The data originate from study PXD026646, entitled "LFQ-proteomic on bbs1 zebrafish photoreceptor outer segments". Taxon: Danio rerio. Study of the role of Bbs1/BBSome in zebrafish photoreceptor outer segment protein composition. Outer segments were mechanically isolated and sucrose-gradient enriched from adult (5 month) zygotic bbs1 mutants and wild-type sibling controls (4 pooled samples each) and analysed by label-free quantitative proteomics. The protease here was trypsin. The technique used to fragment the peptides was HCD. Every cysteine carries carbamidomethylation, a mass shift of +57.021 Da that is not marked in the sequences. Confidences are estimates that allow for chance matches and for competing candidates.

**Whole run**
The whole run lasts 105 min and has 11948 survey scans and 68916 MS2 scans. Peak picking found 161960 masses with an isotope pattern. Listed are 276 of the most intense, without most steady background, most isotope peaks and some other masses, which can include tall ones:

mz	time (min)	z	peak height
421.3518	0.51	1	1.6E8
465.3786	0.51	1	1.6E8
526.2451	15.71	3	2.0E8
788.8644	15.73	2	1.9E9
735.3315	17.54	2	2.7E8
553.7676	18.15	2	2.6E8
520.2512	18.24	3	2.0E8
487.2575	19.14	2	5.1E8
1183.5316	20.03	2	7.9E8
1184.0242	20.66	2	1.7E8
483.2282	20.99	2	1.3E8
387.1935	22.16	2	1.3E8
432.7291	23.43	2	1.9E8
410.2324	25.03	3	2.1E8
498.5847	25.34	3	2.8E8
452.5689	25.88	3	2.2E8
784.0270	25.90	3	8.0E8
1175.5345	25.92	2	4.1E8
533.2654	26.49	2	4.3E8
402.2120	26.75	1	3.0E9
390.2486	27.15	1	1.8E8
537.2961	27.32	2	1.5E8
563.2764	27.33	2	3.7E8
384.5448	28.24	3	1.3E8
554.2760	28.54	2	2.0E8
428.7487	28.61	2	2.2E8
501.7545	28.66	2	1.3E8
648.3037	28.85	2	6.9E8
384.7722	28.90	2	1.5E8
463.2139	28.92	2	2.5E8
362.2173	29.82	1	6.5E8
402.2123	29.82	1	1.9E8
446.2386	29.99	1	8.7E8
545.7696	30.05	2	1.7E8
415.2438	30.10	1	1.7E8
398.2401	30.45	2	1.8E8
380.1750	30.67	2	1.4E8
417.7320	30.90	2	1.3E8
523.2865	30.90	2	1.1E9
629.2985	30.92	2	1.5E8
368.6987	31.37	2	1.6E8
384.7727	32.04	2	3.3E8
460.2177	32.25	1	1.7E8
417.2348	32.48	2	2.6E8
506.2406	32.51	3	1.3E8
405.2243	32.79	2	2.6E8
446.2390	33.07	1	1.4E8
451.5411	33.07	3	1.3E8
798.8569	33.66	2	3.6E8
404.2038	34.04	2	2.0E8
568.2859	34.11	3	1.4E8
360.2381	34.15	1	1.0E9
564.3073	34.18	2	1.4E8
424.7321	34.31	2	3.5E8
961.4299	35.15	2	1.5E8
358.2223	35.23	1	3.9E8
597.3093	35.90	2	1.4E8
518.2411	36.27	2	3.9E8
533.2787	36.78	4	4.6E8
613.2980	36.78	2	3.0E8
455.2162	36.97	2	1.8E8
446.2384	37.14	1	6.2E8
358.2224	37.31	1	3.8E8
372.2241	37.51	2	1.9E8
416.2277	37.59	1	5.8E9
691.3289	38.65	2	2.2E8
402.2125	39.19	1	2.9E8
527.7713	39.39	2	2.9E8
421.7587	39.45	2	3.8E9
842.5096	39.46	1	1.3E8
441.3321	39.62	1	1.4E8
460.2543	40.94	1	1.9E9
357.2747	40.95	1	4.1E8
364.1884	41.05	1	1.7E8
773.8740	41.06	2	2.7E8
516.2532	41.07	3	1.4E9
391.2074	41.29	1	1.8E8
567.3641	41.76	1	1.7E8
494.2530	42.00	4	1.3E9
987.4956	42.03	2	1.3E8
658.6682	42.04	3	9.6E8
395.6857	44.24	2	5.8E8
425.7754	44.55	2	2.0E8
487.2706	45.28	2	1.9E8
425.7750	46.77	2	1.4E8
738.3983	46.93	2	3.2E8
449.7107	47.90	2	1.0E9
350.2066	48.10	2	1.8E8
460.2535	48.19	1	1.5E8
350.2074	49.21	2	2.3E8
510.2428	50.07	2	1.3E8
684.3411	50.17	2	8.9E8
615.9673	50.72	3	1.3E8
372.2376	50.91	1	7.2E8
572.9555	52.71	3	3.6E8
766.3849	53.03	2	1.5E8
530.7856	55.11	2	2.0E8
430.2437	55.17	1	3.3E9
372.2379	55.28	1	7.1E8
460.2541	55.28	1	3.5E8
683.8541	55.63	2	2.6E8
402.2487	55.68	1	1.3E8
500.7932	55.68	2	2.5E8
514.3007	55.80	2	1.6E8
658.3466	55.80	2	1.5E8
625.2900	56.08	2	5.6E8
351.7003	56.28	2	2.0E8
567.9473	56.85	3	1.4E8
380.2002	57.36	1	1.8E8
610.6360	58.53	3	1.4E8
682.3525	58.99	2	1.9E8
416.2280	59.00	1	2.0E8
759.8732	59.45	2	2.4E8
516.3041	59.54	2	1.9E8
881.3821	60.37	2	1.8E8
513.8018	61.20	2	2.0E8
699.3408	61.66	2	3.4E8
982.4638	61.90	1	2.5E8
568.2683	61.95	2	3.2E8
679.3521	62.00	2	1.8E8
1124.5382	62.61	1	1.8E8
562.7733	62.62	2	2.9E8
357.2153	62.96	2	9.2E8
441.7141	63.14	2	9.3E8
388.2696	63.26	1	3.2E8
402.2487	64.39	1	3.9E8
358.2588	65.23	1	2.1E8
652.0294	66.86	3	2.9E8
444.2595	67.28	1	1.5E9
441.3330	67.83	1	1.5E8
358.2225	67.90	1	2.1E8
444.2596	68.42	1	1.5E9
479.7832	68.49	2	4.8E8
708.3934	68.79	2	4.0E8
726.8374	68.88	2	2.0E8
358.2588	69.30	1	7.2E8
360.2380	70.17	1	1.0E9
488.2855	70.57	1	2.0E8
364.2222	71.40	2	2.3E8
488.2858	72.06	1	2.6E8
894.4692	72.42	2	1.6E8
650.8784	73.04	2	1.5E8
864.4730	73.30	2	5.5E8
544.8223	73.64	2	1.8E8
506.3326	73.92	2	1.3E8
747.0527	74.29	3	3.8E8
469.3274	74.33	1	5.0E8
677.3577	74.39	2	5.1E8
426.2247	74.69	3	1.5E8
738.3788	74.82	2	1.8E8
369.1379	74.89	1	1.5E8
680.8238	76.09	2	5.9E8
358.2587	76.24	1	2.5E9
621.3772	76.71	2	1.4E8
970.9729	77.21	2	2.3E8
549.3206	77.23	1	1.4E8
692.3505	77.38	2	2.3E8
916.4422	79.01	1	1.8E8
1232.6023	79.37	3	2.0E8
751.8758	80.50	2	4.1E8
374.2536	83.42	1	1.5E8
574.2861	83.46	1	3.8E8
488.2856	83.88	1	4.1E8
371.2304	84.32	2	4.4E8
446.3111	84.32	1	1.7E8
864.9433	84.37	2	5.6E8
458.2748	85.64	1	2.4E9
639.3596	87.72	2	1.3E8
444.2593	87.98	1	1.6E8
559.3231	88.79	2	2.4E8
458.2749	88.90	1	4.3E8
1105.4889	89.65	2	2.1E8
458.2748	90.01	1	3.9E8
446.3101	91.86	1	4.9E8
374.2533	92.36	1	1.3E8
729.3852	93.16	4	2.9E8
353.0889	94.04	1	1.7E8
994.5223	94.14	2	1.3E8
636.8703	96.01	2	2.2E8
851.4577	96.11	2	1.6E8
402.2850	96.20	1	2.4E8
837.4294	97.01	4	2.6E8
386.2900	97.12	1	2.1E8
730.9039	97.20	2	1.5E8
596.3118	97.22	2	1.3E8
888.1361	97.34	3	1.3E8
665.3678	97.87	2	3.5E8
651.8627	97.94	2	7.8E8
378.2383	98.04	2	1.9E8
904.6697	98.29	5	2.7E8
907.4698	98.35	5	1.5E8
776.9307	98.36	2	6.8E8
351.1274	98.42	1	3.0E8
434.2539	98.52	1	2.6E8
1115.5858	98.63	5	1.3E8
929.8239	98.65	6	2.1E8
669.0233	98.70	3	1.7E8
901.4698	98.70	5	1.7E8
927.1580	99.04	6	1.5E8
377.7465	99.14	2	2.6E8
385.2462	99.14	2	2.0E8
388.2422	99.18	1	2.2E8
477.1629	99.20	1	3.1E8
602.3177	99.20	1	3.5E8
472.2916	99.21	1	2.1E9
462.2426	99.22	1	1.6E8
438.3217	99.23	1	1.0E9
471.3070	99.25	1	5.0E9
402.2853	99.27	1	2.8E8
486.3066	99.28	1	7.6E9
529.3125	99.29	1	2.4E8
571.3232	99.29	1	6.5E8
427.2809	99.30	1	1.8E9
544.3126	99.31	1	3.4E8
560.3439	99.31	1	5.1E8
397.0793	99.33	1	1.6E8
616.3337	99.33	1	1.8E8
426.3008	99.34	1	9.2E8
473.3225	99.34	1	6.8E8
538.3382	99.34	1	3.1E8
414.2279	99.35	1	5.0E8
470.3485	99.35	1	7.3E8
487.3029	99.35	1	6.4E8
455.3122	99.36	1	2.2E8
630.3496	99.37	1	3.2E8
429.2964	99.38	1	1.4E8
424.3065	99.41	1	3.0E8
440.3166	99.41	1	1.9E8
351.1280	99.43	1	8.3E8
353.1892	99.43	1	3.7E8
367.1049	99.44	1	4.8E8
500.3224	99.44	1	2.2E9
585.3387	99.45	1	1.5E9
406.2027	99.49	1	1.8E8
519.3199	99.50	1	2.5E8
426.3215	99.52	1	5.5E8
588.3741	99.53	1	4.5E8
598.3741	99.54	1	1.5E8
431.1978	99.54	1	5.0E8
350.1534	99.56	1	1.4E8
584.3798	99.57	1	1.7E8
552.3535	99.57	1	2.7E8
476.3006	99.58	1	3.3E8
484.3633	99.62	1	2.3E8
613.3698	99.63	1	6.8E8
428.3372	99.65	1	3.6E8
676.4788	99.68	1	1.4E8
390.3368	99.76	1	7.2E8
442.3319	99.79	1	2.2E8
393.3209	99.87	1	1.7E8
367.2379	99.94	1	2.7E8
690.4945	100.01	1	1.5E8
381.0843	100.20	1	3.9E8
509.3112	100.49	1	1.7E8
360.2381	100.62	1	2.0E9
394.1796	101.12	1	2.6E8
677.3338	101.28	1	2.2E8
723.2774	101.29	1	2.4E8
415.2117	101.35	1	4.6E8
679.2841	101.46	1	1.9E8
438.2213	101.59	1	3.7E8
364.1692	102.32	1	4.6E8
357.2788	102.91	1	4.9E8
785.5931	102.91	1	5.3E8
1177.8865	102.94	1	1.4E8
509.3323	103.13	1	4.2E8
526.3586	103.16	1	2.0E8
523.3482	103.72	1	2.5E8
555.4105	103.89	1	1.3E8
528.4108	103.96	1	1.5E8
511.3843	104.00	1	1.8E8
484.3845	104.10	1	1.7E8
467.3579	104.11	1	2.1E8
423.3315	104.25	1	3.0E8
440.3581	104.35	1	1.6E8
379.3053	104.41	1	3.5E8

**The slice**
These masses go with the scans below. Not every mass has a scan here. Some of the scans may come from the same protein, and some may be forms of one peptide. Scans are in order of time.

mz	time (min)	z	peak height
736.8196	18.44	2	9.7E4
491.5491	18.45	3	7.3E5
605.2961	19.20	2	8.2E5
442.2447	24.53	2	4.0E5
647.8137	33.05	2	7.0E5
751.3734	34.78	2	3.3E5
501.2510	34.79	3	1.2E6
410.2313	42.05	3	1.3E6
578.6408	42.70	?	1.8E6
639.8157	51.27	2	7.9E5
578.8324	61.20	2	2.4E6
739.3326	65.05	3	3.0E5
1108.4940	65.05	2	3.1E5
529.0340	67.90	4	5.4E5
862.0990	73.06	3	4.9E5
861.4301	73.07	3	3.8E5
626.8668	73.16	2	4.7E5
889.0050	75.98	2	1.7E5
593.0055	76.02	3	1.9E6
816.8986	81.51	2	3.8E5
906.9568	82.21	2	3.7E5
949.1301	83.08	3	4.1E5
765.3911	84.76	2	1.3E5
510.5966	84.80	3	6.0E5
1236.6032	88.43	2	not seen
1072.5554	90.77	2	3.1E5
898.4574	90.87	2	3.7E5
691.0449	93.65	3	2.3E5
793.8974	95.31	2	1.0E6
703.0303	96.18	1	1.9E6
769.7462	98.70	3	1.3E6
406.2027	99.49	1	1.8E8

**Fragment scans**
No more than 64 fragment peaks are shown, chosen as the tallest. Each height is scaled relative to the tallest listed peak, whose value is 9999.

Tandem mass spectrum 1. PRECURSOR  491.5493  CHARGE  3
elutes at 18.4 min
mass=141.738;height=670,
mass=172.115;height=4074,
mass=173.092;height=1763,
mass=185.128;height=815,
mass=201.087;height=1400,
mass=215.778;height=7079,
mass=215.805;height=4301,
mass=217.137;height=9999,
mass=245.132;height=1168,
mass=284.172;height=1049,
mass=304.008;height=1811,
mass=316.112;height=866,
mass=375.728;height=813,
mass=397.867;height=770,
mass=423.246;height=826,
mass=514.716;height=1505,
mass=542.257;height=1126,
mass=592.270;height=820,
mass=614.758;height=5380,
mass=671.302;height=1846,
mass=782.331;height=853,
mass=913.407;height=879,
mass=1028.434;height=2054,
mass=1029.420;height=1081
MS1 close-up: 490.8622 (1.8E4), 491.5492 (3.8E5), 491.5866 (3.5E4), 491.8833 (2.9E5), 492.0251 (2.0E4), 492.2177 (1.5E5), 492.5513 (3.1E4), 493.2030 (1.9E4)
Rank 1: MIAEDNQEEEHK (0.99)
From: Complexin-3-like isoform X1 (cplx3a, D2K289)
Peaks accounted for:
173.092 → internal AE-CO
185.128 → internal IA
201.087 → internal AE
217.137 → a2
245.132 → b2
284.172 → y2
316.112 → internal AED
514.716 → y8++
542.257 → y4
614.758 → y10++
671.302 → y5
782.331 → y6-NH3
913.407 → y7
1028.434 → y8

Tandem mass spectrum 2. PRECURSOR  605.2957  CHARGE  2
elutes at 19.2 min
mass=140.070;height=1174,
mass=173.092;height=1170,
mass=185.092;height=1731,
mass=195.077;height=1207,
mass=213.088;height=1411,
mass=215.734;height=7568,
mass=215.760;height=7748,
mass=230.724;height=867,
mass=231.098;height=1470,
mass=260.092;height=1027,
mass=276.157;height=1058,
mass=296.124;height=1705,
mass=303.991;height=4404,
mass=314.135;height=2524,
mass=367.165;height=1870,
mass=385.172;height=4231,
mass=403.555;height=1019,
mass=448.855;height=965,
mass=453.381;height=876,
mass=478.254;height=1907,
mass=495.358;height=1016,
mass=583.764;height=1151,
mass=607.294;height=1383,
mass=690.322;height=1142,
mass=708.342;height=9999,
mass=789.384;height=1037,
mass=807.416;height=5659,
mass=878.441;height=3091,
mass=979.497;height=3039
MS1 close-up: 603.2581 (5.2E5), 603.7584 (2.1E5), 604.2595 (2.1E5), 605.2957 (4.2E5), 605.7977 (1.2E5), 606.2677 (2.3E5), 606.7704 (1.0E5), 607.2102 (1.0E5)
Rank 1: ETTAVTETTEK (0.99)
From: Novel protein (si:ch211-51e12.7, Q5TYZ7)
Peaks accounted for:
173.092 → internal TA
213.088 → b2-H2O
231.098 → b2
276.157 → y2
314.135 → b3-H2O
385.172 → b4-H2O
478.254 → y4
607.294 → y5
708.342 → y6
807.416 → y7
878.441 → y8
979.497 → y9

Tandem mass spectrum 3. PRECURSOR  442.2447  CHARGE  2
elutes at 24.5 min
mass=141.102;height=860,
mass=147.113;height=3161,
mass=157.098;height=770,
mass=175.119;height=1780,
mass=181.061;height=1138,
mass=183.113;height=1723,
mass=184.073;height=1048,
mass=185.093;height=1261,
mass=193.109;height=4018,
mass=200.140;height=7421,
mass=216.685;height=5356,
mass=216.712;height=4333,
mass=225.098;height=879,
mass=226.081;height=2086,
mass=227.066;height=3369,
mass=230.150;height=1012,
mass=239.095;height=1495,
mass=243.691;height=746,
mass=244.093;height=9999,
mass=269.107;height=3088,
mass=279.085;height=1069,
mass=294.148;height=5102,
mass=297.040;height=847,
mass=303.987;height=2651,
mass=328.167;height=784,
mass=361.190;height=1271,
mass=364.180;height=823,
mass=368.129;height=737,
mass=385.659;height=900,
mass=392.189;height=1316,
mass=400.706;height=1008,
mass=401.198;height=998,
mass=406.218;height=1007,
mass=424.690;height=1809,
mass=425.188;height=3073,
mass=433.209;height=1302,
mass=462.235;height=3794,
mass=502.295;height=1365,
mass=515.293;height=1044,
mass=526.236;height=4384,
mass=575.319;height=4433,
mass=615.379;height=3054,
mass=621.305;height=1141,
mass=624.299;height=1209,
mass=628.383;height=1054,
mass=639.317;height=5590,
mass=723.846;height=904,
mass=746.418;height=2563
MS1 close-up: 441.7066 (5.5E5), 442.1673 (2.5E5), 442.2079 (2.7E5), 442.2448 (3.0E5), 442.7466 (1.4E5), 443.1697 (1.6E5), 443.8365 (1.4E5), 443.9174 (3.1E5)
Rank 1: HMIGGQLK (0.90)
From: Complexin-3-like isoform X1 (cplx3a, D2K289)
Peaks accounted for:
147.113 → y1
269.107 → b2
364.180 → b3-H2O
502.295 → y5
615.379 → y6
624.299 → b6
746.418 → y7

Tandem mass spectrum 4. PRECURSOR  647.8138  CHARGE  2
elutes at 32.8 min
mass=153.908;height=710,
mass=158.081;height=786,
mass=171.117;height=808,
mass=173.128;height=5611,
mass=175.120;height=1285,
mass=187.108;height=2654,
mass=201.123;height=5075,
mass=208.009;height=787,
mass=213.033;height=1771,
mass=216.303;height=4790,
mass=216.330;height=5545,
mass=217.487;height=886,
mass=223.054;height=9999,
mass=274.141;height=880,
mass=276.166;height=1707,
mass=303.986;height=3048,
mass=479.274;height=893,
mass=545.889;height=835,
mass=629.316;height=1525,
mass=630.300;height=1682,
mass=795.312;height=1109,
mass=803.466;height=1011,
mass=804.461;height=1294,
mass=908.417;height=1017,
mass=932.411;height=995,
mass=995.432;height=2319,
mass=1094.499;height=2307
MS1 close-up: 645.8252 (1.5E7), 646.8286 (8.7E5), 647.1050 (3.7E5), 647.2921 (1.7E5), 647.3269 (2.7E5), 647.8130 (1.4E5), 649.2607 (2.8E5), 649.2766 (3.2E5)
Rank 1: TVVSIM(ox)EDQKE (0.90)
From: NAD(P)H oxidoreductase RTN4IP1, mitochondrial (rtn4ip1, Q7T3C7)
Peaks accounted for:
173.128 → a2
201.123 → b2
795.312 → y6
908.417 → y7
995.432 → y8
1094.499 → y9

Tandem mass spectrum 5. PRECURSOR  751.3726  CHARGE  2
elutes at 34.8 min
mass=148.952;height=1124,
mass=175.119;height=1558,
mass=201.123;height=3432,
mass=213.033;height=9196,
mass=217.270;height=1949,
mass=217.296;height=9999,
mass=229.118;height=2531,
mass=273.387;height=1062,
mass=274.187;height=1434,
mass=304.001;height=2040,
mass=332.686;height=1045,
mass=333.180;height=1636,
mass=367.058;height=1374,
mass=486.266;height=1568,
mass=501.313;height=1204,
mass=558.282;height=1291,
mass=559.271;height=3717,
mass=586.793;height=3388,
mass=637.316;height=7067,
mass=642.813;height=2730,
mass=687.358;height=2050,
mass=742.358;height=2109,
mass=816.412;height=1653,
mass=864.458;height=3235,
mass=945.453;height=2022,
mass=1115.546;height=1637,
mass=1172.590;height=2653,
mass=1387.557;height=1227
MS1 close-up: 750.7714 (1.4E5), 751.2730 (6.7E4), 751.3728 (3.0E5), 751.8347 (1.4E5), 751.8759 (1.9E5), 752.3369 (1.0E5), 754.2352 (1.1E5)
Rank 1: DLTGGLEEKPEGEK (0.99)
From: Complexin-3-like isoform X1 (cplx3a, D2K289)
Peaks accounted for:
201.123 → a2
229.118 → b2
333.180 → y3
558.282 → y10++
559.271 → y5
586.793 → y11++
637.316 → y12++
687.358 → y6
742.358 → precursor-H2O++
816.412 → y7
945.453 → y8
1115.546 → y10
1172.590 → y11

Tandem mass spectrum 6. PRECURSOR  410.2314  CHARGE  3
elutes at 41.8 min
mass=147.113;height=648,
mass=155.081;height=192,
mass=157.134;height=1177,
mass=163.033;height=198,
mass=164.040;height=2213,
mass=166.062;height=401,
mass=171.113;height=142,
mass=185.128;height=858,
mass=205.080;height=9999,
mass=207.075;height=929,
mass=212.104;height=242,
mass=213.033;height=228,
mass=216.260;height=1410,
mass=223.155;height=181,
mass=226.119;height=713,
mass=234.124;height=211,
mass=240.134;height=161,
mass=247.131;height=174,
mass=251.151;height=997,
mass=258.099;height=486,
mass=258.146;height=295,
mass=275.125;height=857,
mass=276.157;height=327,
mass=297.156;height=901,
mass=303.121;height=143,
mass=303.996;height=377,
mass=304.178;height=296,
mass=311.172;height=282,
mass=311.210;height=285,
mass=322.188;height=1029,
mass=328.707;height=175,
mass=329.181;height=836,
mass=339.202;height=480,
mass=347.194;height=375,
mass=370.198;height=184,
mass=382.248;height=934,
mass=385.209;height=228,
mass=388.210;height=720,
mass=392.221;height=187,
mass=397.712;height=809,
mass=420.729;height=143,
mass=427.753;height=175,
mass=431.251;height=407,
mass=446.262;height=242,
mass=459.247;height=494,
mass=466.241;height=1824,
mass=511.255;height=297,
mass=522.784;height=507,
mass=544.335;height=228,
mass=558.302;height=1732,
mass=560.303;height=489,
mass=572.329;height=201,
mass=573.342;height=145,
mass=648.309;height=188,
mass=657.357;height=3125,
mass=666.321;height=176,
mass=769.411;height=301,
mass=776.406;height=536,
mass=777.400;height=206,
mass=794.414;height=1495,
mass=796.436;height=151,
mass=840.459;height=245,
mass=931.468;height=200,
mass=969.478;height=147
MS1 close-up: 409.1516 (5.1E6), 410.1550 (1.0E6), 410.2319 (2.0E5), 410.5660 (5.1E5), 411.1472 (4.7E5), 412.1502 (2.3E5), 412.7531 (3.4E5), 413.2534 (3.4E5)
Rank 1: LALVGEEELQK (0.30)
From: Protein angel homolog 2 isoform X1 (angel2, A0A8M2B7M7), if the peptide is right
Peaks accounted for:
147.113 → y1
157.134 → a2
185.128 → b2
258.146 → y2-NH3
466.241 → y8++
522.784 → y9++
558.302 → y10++
931.468 → y8

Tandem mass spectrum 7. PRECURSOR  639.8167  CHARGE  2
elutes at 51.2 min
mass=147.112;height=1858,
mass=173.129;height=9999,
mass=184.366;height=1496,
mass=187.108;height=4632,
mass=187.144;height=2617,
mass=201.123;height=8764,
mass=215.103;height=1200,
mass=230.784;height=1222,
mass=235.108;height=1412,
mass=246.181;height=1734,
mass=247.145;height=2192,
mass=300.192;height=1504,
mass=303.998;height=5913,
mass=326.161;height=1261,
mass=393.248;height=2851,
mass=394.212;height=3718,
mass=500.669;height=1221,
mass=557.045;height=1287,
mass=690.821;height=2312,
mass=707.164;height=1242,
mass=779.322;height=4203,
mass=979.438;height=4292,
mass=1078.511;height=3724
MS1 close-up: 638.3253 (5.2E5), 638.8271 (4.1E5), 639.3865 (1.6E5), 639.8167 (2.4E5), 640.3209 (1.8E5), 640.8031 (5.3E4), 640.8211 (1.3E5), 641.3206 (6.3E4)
Compared with scan 4, this peptide measures about 15.99 Da lighter. Recurring here: scan 4's b2. Moved by the same mass: that scan's y6 to 779.322, y8 to 979.438, y9 to 1078.511.
Rank 1: TVVSIMEDQKE (0.90)
From: NAD(P)H oxidoreductase RTN4IP1, mitochondrial (rtn4ip1, Q7T3C7)
Peaks accounted for:
173.129 → a2
187.108 → internal VS
201.123 → b2
300.192 → b3
779.322 → y6
979.438 → y8
1078.511 → y9

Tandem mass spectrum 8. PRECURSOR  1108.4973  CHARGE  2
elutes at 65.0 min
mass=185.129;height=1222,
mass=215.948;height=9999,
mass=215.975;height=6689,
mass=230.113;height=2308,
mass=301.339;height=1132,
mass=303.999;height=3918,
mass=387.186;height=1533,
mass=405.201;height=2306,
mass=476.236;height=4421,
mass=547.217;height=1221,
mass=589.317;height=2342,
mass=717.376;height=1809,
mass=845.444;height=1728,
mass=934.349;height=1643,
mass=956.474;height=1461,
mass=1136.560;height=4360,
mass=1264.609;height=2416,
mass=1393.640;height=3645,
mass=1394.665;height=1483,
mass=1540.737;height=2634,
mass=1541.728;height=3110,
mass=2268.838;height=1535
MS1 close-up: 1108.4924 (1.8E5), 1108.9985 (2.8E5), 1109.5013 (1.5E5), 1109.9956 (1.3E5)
Rank 1: GMTQEEFEQYQQQLAEEK (0.99)
From: Complexin-3-like isoform X1 (cplx3a, D2K289)
Peaks accounted for:
185.129 → internal LA
230.113 → internal TQ
387.186 → y3-H2O
405.201 → y3
476.236 → y4
547.217 → b5
589.317 → y5
717.376 → y6
845.444 → y7
934.349 → b8-H2O
956.474 → y8-NH3
1136.560 → y9
1264.609 → y10
1393.640 → y11
1540.737 → y12
1541.728 → y12 isotope

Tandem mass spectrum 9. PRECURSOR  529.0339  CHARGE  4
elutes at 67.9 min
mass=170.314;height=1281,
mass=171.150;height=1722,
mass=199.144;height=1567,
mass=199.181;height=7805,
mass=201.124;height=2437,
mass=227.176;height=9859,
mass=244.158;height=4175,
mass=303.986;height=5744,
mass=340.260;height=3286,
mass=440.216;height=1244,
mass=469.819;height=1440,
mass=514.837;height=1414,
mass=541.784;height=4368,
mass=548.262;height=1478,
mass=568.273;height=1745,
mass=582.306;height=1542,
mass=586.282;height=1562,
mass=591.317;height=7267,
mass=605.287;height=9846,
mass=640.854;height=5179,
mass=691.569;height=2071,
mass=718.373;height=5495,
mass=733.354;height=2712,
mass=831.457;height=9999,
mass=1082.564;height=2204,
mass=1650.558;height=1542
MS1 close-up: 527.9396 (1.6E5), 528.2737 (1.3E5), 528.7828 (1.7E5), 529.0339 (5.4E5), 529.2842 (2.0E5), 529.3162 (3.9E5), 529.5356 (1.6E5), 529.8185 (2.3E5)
Rank 1: QGSLAEFVVVSGNEVSHKPK isolated at M+1 (0.90)
From: NAD(P)H oxidoreductase RTN4IP1, mitochondrial (rtn4ip1, Q7T3C7)
Peaks accounted for:
440.216 → b5-NH3
541.784 → y10++
568.273 → b6-H2O
582.306 → y11-H2O++
586.282 → b6
591.317 → y11++
640.854 → y12++
733.354 → b7
1082.564 → y10

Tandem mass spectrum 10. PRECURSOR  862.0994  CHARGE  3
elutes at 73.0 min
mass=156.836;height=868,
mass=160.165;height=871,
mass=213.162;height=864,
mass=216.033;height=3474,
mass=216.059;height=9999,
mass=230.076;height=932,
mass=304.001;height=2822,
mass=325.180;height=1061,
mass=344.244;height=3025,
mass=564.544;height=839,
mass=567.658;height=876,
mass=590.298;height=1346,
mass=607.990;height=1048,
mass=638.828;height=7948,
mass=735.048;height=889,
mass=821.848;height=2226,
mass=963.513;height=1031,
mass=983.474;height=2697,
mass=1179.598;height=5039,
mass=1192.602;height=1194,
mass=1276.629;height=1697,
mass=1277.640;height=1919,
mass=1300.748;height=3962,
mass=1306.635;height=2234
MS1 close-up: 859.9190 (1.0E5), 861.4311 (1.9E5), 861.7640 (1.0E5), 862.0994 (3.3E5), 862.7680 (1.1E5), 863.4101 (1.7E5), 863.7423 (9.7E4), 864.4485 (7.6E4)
Rank 1: NIHLTVADVNDNPPVFQQQNYR isolated at M+2 (0.60)
From: Protocadherin 2 gamma 13 precursor (pcdh2g13, I6LD61), if the peptide is right
Peaks accounted for:
590.298 → y9++
638.828 → y10++
963.513 → b9
983.474 → y7
1179.598 → y9
1192.602 → b11
1276.629 → y10
1277.640 → y10 isotope
1306.635 → b12

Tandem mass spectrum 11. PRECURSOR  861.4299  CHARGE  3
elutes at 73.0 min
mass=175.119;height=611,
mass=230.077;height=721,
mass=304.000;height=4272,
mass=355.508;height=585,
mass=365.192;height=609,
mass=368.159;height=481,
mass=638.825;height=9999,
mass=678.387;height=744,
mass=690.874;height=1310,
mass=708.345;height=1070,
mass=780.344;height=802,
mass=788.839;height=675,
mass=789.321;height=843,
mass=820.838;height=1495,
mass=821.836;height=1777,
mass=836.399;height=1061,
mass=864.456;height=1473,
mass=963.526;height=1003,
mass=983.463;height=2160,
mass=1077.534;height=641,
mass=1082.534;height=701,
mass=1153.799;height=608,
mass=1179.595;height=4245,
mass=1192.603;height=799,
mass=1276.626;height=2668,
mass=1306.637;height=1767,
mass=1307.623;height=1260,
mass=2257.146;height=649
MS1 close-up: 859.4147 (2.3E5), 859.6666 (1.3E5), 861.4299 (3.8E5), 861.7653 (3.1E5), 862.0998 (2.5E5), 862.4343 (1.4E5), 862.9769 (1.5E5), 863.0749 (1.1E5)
Rank 1: NIHLTVADVNDNPPVFQQQNYR (0.99)
From: Protocadherin 2 gamma 13 precursor (pcdh2g13, I6LD61)
Peaks accounted for:
175.119 → y1
230.077 → internal ND
365.192 → b3
638.825 → y10++
678.387 → b6
708.345 → y5
836.399 → y6
864.456 → b8
963.526 → b9
983.463 → y7
1082.534 → y8
1179.595 → y9
1192.603 → b11
1276.626 → y10
1306.637 → b12

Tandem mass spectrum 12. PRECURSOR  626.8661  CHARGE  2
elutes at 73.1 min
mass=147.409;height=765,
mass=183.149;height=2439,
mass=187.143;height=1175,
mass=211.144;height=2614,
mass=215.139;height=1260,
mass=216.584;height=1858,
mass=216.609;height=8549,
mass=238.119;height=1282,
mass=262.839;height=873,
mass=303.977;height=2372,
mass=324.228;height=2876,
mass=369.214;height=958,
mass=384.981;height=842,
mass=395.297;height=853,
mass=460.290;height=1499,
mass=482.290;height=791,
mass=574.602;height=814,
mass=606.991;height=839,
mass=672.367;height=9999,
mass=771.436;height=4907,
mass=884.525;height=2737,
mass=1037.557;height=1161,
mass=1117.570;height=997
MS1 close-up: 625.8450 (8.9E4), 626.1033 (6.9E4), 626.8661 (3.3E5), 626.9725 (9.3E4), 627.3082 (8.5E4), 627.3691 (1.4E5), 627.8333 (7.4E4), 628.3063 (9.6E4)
Rank 1: ASPLLVPDTALR (0.90)
From: Arylacetamide deacetylase isoform X1 (aadac, A0ACD6B5H8)
Peaks accounted for:
183.149 → internal PL-CO
211.144 → internal PL
238.119 → b3-H2O
324.228 → internal PLL
369.214 → b4
460.290 → y4
482.290 → b5
672.367 → y6
771.436 → y7
884.525 → y8

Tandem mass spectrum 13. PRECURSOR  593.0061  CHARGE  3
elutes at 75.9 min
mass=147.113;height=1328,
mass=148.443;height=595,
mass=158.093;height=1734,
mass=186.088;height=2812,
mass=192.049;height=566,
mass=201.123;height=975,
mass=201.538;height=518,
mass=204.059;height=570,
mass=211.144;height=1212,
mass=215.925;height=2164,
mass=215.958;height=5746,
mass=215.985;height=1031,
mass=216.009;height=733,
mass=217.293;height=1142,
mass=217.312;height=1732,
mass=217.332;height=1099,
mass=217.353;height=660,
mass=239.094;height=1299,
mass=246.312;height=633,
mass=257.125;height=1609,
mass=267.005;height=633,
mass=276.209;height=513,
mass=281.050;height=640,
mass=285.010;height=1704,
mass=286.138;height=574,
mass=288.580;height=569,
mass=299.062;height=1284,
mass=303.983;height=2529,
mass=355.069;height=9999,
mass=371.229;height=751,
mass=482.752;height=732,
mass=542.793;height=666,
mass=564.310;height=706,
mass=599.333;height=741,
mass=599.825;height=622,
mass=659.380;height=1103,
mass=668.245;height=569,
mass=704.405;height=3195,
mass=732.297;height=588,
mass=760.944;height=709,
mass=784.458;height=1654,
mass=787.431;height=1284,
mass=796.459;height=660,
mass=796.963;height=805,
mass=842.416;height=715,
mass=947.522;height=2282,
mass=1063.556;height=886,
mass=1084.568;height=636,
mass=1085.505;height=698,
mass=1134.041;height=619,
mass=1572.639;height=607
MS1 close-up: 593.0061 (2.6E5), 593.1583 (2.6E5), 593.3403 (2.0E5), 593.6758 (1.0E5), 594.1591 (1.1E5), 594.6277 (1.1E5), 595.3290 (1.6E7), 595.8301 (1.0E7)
Rank 1: NAALPIIHYPNEVVVK (0.99)
From: NAD(P)H oxidoreductase RTN4IP1, mitochondrial (rtn4ip1, Q7T3C7)
Peaks accounted for:
147.113 → y1
158.093 → a2
186.088 → b2
257.125 → b3
542.793 → y9++
599.333 → y10++
704.405 → y12++
760.944 → y13++
784.458 → y7
796.459 → y14++
796.963 → y14++ isotope
947.522 → y8
1084.568 → y9

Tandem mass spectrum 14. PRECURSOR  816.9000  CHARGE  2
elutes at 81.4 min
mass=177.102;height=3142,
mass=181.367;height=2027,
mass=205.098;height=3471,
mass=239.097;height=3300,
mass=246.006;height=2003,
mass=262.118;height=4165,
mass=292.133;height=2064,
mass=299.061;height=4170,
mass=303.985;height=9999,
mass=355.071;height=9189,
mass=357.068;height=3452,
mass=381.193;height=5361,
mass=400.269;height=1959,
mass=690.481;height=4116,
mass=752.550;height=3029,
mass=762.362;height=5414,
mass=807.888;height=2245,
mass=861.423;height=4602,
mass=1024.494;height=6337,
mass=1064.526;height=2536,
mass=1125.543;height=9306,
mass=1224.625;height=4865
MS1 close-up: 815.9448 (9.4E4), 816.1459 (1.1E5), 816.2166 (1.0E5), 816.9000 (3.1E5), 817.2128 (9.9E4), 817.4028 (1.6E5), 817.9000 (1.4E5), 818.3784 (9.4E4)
Rank 1: GFGFVTYVDQTGVDK (0.99)
From: a variant or close relative of RNA-binding protein Musashi homolog 1b isoform X1 (msi1b, A0AC58G6X6)
Peaks accounted for:
177.102 → a2
205.098 → b2
262.118 → b3
762.362 → y7
807.888 → precursor-H2O++
861.423 → y8
1024.494 → y9
1125.543 → y10
1224.625 → y11

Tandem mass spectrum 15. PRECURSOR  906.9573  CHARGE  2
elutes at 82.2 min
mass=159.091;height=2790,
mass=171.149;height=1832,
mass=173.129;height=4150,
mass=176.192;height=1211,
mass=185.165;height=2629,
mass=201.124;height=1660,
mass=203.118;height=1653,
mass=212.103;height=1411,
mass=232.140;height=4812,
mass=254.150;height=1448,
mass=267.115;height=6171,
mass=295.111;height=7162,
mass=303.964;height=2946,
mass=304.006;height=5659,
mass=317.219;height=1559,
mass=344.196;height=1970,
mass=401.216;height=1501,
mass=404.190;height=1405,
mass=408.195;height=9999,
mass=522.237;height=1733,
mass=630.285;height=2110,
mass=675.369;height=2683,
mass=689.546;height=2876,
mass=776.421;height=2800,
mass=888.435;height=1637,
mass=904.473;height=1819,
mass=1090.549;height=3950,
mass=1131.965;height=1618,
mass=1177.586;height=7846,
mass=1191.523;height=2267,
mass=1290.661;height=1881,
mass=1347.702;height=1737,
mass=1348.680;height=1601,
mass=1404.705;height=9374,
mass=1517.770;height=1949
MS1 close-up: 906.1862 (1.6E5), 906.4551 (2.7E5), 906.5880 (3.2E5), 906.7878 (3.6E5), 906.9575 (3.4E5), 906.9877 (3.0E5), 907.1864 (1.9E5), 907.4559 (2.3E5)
Rank 1: M(ox)FIGGLSWQTTQEGLK isolated at M+1 (0.99)
From: RNA-binding protein Musashi homolog 1b isoform X1 (msi1b, A0AC58G6X6)
Peaks accounted for:
159.091 → immonium W
173.129 → internal LS-CO
201.124 → internal LS
267.115 → a2
295.111 → b2
317.219 → y3
344.196 → b3-CH4SO
401.216 → b4-CH4SO
408.195 → b3
522.237 → b5
675.369 → y6
776.421 → y7
904.473 → y8
1090.549 → y9
1177.586 → y10
1290.661 → y11
1347.702 → y12
1404.705 → y13
1517.770 → y14

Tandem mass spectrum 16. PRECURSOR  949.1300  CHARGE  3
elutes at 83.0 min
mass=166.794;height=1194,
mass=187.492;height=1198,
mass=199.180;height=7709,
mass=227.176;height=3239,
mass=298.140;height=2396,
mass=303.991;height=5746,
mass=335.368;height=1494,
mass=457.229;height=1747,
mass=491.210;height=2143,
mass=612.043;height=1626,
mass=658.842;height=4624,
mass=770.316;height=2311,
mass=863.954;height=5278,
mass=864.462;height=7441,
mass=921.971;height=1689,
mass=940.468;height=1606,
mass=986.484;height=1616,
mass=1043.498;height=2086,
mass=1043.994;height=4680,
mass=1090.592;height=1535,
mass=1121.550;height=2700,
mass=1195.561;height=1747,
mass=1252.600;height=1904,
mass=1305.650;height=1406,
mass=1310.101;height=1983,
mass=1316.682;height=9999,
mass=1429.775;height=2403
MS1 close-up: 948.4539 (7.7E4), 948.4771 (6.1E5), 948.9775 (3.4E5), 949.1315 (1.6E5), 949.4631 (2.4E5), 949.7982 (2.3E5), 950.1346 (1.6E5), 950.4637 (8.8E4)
Rank 1: LIDDFGVDEDPAELPEGTSLTVDNKR (0.90)
From: Purine-rich element-binding protein Ab (purab, A0A0R4I9N0)
Peaks accounted for:
199.180 → a2
227.176 → b2
298.140 → internal PAE
457.229 → b4
658.842 → y12++
863.954 → y16++
864.462 → y16++ isotope
1043.498 → y19++
1043.994 → y19++ isotope
1090.592 → y10
1121.550 → y21++
1252.600 → y23++
1310.101 → y24++
1316.682 → y12
1429.775 → y13

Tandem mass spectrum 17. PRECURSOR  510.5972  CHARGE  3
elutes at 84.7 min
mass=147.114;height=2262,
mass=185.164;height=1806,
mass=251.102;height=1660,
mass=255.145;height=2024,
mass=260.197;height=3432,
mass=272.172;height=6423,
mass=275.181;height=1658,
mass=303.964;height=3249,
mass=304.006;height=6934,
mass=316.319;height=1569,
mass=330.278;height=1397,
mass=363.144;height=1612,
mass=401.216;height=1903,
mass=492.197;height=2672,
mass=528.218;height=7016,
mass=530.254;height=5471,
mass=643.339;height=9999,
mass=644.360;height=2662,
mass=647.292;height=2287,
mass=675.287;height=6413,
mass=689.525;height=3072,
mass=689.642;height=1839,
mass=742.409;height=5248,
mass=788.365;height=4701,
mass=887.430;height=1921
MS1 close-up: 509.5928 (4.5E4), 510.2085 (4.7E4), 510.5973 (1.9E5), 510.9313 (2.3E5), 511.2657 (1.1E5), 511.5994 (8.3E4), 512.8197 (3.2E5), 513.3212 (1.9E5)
Rank 1: HENFFIVLEEPR (0.99)
From: Sodium/calcium exchanger 2b isoform X1 (slc8a2b, A0A8M3AIS0)
Peaks accounted for:
255.145 → y2-NH3
272.172 → y2
363.144 → b3-H2O
401.216 → y3
528.218 → b4
530.254 → y4
643.339 → y5
647.292 → a5
675.287 → b5
742.409 → y6
788.365 → b6
887.430 → b7

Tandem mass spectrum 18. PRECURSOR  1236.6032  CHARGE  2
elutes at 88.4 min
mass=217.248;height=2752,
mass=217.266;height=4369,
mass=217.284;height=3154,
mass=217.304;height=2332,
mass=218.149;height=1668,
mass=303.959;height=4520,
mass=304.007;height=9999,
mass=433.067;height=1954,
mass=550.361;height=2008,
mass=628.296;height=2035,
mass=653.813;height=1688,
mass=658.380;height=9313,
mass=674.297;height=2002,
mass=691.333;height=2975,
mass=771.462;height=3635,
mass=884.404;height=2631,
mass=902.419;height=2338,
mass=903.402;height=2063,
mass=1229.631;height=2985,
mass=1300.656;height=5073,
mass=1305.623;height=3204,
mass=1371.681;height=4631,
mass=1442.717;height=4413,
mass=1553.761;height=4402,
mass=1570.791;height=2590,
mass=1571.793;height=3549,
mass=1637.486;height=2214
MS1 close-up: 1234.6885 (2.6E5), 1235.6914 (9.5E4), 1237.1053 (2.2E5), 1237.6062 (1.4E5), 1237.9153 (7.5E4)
Rank 1: SELDDTQIQAAADDVELPTELAK (0.90)
From: Complexin-3-like isoform X1 (cplx3a, D2K289)
Peaks accounted for:
218.149 → y2
658.380 → y6
771.462 → y7
884.404 → b8-H2O
902.419 → b8
1229.631 → y11
1300.656 → y12
1371.681 → y13
1442.717 → y14
1553.761 → y15-NH3
1570.791 → y15
1571.793 → y15 isotope

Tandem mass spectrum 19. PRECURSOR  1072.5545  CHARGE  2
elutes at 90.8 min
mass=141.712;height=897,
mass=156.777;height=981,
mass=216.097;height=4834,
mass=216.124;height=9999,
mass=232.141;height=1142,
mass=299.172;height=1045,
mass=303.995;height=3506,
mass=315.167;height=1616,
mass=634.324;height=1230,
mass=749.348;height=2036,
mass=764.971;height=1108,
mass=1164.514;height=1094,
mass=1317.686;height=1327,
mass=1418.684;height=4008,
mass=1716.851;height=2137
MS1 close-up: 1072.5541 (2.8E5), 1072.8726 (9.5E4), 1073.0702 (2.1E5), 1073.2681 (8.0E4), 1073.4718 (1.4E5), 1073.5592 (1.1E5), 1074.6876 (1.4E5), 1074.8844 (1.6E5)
Rank 1: QSVLGQITNIQNVDMDQLK (0.90)
From: Complexin-3-like isoform X1 (cplx3a, D2K289)
Peaks accounted for:
216.097 → b2
299.172 → internal LGQ
315.167 → b3
634.324 → y5
749.348 → y6
1418.684 → y12
1716.851 → y15

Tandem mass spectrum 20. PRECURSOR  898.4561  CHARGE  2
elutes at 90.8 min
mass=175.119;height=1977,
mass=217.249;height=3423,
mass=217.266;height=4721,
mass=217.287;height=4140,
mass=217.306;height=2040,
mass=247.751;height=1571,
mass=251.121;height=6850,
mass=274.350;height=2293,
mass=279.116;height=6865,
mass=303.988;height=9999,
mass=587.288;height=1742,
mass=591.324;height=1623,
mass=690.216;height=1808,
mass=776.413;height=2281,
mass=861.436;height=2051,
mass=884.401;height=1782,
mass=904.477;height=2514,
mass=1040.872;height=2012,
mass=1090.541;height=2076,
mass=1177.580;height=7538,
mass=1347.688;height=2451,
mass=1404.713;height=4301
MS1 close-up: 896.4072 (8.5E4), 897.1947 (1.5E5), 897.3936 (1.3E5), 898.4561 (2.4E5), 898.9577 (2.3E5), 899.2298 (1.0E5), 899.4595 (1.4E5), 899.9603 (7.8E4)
Rank 1: MFIGGLSWQTTQEGLK (0.90)
From: RNA-binding protein Musashi homolog 1b isoform X1 (msi1b, A0AC58G6X6)
Peaks accounted for:
251.121 → a2
279.116 → b2
776.413 → y7
904.477 → y8
1090.541 → y9
1177.580 → y10
1347.688 → y12
1404.713 → y13

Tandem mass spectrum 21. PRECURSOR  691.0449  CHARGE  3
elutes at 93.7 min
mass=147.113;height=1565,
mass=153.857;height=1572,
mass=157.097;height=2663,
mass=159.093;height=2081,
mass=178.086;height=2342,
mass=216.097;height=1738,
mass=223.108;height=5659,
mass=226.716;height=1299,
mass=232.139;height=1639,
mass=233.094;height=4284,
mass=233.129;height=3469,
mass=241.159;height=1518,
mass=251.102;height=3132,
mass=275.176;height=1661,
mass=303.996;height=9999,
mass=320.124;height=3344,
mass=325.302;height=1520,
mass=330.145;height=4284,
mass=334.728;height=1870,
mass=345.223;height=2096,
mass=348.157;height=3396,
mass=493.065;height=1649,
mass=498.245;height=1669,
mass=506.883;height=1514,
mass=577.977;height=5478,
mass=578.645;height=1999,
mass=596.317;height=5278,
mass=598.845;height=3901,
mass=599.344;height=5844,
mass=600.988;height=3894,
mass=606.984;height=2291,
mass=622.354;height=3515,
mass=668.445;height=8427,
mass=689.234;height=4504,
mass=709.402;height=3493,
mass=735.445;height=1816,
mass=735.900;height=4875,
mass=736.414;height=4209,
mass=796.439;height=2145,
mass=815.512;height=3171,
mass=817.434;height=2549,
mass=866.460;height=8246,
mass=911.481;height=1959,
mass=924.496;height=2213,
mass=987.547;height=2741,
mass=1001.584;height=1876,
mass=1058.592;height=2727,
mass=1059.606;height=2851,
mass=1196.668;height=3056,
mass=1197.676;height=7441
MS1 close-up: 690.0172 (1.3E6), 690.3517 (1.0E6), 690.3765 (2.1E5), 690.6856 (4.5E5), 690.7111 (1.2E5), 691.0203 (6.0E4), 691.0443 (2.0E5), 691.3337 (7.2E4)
Rank 1: RDPLNISQSGGEFPLILGR isolated at M+2 (0.99)
From: NAD(P)H oxidoreductase RTN4IP1, mitochondrial (rtn4ip1, Q7T3C7)
Peaks accounted for:
232.139 → y2
233.129 → b4-NH3++
334.728 → y6++
345.223 → y3
596.317 → b5
668.445 → y6
709.402 → b6
796.439 → b7
815.512 → y7
924.496 → b8
1001.584 → y9
1058.592 → y10

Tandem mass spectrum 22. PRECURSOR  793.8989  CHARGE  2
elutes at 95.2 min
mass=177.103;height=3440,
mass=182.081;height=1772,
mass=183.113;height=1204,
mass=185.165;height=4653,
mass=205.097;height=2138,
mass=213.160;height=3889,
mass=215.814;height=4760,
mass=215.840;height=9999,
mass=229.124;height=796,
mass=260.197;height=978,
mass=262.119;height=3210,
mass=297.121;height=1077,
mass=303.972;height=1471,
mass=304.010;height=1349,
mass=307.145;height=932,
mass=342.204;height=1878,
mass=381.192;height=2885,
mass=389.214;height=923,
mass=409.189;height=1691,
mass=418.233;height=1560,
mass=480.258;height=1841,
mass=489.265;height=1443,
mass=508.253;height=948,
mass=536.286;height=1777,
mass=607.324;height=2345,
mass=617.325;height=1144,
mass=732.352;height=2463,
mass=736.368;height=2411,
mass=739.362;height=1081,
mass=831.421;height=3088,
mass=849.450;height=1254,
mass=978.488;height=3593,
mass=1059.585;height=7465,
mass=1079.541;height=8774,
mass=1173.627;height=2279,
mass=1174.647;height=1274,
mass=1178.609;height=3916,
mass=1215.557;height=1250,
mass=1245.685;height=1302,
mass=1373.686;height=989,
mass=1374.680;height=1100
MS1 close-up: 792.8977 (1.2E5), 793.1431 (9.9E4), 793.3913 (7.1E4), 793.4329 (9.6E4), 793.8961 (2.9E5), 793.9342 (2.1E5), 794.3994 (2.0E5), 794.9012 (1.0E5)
Rank 1: GFGFVTFVDQAGVDK (0.99)
From: RNA-binding protein Musashi homolog 1b isoform X1 (msi1b, A0AC58G6X6)
Peaks accounted for:
177.103 → a2
205.097 → b2
262.119 → b3
381.192 → a4
409.189 → b4
418.233 → y4
480.258 → a5
489.265 → y5
508.253 → b5
617.325 → y6
732.352 → y7
831.421 → y8
978.488 → y9
1079.541 → y10
1178.609 → y11
Another precursor seems to contribute: IVEANPLLEAFGNAK/2 at m/z 793.43, with b2 213.160, b3 342.204, y4 389.214, y5 536.286, y6 607.324, y7 736.368, y8 849.450, y10 1059.585, y11 1173.627

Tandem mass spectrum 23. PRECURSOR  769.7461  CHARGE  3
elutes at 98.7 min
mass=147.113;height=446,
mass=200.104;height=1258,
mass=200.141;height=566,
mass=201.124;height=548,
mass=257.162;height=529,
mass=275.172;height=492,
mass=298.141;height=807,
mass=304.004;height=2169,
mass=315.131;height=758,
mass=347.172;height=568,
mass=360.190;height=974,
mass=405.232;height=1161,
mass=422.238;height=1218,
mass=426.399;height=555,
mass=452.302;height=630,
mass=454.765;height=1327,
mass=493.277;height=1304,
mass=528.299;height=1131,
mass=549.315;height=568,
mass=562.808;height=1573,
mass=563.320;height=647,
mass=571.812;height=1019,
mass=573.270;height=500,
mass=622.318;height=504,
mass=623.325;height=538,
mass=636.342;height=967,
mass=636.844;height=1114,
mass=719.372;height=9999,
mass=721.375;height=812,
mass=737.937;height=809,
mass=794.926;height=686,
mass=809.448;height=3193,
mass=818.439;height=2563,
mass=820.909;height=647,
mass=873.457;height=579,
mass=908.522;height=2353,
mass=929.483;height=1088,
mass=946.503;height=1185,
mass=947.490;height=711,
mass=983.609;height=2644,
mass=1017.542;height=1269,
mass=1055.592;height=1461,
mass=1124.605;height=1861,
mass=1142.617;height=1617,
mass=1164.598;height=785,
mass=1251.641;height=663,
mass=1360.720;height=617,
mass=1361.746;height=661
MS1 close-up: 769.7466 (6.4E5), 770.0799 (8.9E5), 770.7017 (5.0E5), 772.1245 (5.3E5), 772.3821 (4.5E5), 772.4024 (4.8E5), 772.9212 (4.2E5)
Rank 1: VRPVVEEVFSFAQVPEAFQK isolated at M+1 (0.99)
From: NAD(P)H oxidoreductase RTN4IP1, mitochondrial (rtn4ip1, Q7T3C7)
Peaks accounted for:
147.113 → y1
200.104 → internal AQ
257.162 → y2-H2O
275.172 → y2
298.141 → internal PEA
347.172 → internal FAQ
360.190 → y6++
405.232 → b7++
422.238 → y3
452.302 → b4
454.765 → b8++
493.277 → y4
528.299 → b9++
562.808 → b10-H2O++
571.812 → b10++
573.270 → internal PEAFQ
622.318 → y5
623.325 → y5 isotope
636.342 → b11-H2O++
636.844 → b11-NH3++
719.372 → y6
809.448 → b7
818.439 → y7
908.522 → b8
929.483 → y8-NH3
946.503 → y8
1017.542 → y9
1055.592 → b9
1124.605 → b10-H2O
1142.617 → b10
1164.598 → y10
1251.641 → y11
1360.720 → b12

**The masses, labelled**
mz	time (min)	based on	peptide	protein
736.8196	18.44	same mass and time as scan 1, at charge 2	MIAEDNQEEEHK	cplx3a
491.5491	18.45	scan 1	MIAEDNQEEEHK	cplx3a
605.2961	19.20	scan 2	ETTAVTETTEK	si:ch211-51e12.7
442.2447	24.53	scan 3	HMIGGQLK	cplx3a
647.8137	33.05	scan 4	TVVSIM(ox)EDQKE	rtn4ip1
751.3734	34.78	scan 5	DLTGGLEEKPEGEK	cplx3a
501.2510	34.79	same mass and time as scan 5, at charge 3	DLTGGLEEKPEGEK	cplx3a
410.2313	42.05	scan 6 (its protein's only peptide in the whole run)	LALVGEEELQK (only a guess)	angel2, if the peptide is right (rests on one peptide)
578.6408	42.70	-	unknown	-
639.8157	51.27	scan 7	TVVSIMEDQKE	rtn4ip1
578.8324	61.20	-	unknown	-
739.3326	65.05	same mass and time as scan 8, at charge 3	GMTQEEFEQYQQQLAEEK	cplx3a
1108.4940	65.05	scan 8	GMTQEEFEQYQQQLAEEK	cplx3a
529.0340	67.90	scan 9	QGSLAEFVVVSGNEVSHKPK isolated at M+1	rtn4ip1
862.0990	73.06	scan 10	NIHLTVADVNDNPPVFQQQNYR isolated at M+2 (uncertain)	pcdh2g13, if the peptide is right
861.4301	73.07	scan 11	NIHLTVADVNDNPPVFQQQNYR	pcdh2g13
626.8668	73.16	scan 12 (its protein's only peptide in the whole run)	ASPLLVPDTALR	aadac (rests on one peptide)
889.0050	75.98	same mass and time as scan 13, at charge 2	NAALPIIHYPNEVVVK	rtn4ip1
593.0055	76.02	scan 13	NAALPIIHYPNEVVVK	rtn4ip1
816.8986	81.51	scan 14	GFGFVTYVDQTGVDK	a variant or close relative of msi1b
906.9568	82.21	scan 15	M(ox)FIGGLSWQTTQEGLK isolated at M+1	msi1b
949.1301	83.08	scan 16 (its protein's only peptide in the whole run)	LIDDFGVDEDPAELPEGTSLTVDNKR	purab (rests on one peptide)
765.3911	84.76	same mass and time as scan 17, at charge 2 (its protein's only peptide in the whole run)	HENFFIVLEEPR	slc8a2b (rests on one peptide)
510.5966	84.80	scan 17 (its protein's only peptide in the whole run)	HENFFIVLEEPR	slc8a2b (rests on one peptide)
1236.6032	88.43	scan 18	SELDDTQIQAAADDVELPTELAK	cplx3a
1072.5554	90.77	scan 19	QSVLGQITNIQNVDMDQLK	cplx3a
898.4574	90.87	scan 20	MFIGGLSWQTTQEGLK	msi1b
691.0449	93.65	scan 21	RDPLNISQSGGEFPLILGR isolated at M+2	rtn4ip1
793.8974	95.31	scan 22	GFGFVTFVDQAGVDK	msi1b
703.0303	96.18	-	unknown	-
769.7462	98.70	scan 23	VRPVVEEVFSFAQVPEAFQK isolated at M+1	rtn4ip1
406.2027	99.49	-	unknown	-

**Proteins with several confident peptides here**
- Scans 1, 3, 5, 8, 18 and 19: 6 peptides of Complexin-3-like isoform X1 (cplx3a, D2K289). These scans cover residues 7-28, 35-52 and 82-135 of its 155 residues.
- Scans 4, 7, 9, 13, 21 and 23: 5 peptides of NAD(P)H oxidoreductase RTN4IP1, mitochondrial (rtn4ip1, Q7T3C7). These scans cover residues 48-63, 89-107, 138-157, 348-367 and 377-387 of its 387 residues.
- Scans 14, 15, 20 and 22: 3 peptides of RNA-binding protein Musashi homolog 1b isoform X1 (msi1b, A0AC58G6X6) or of its close relatives.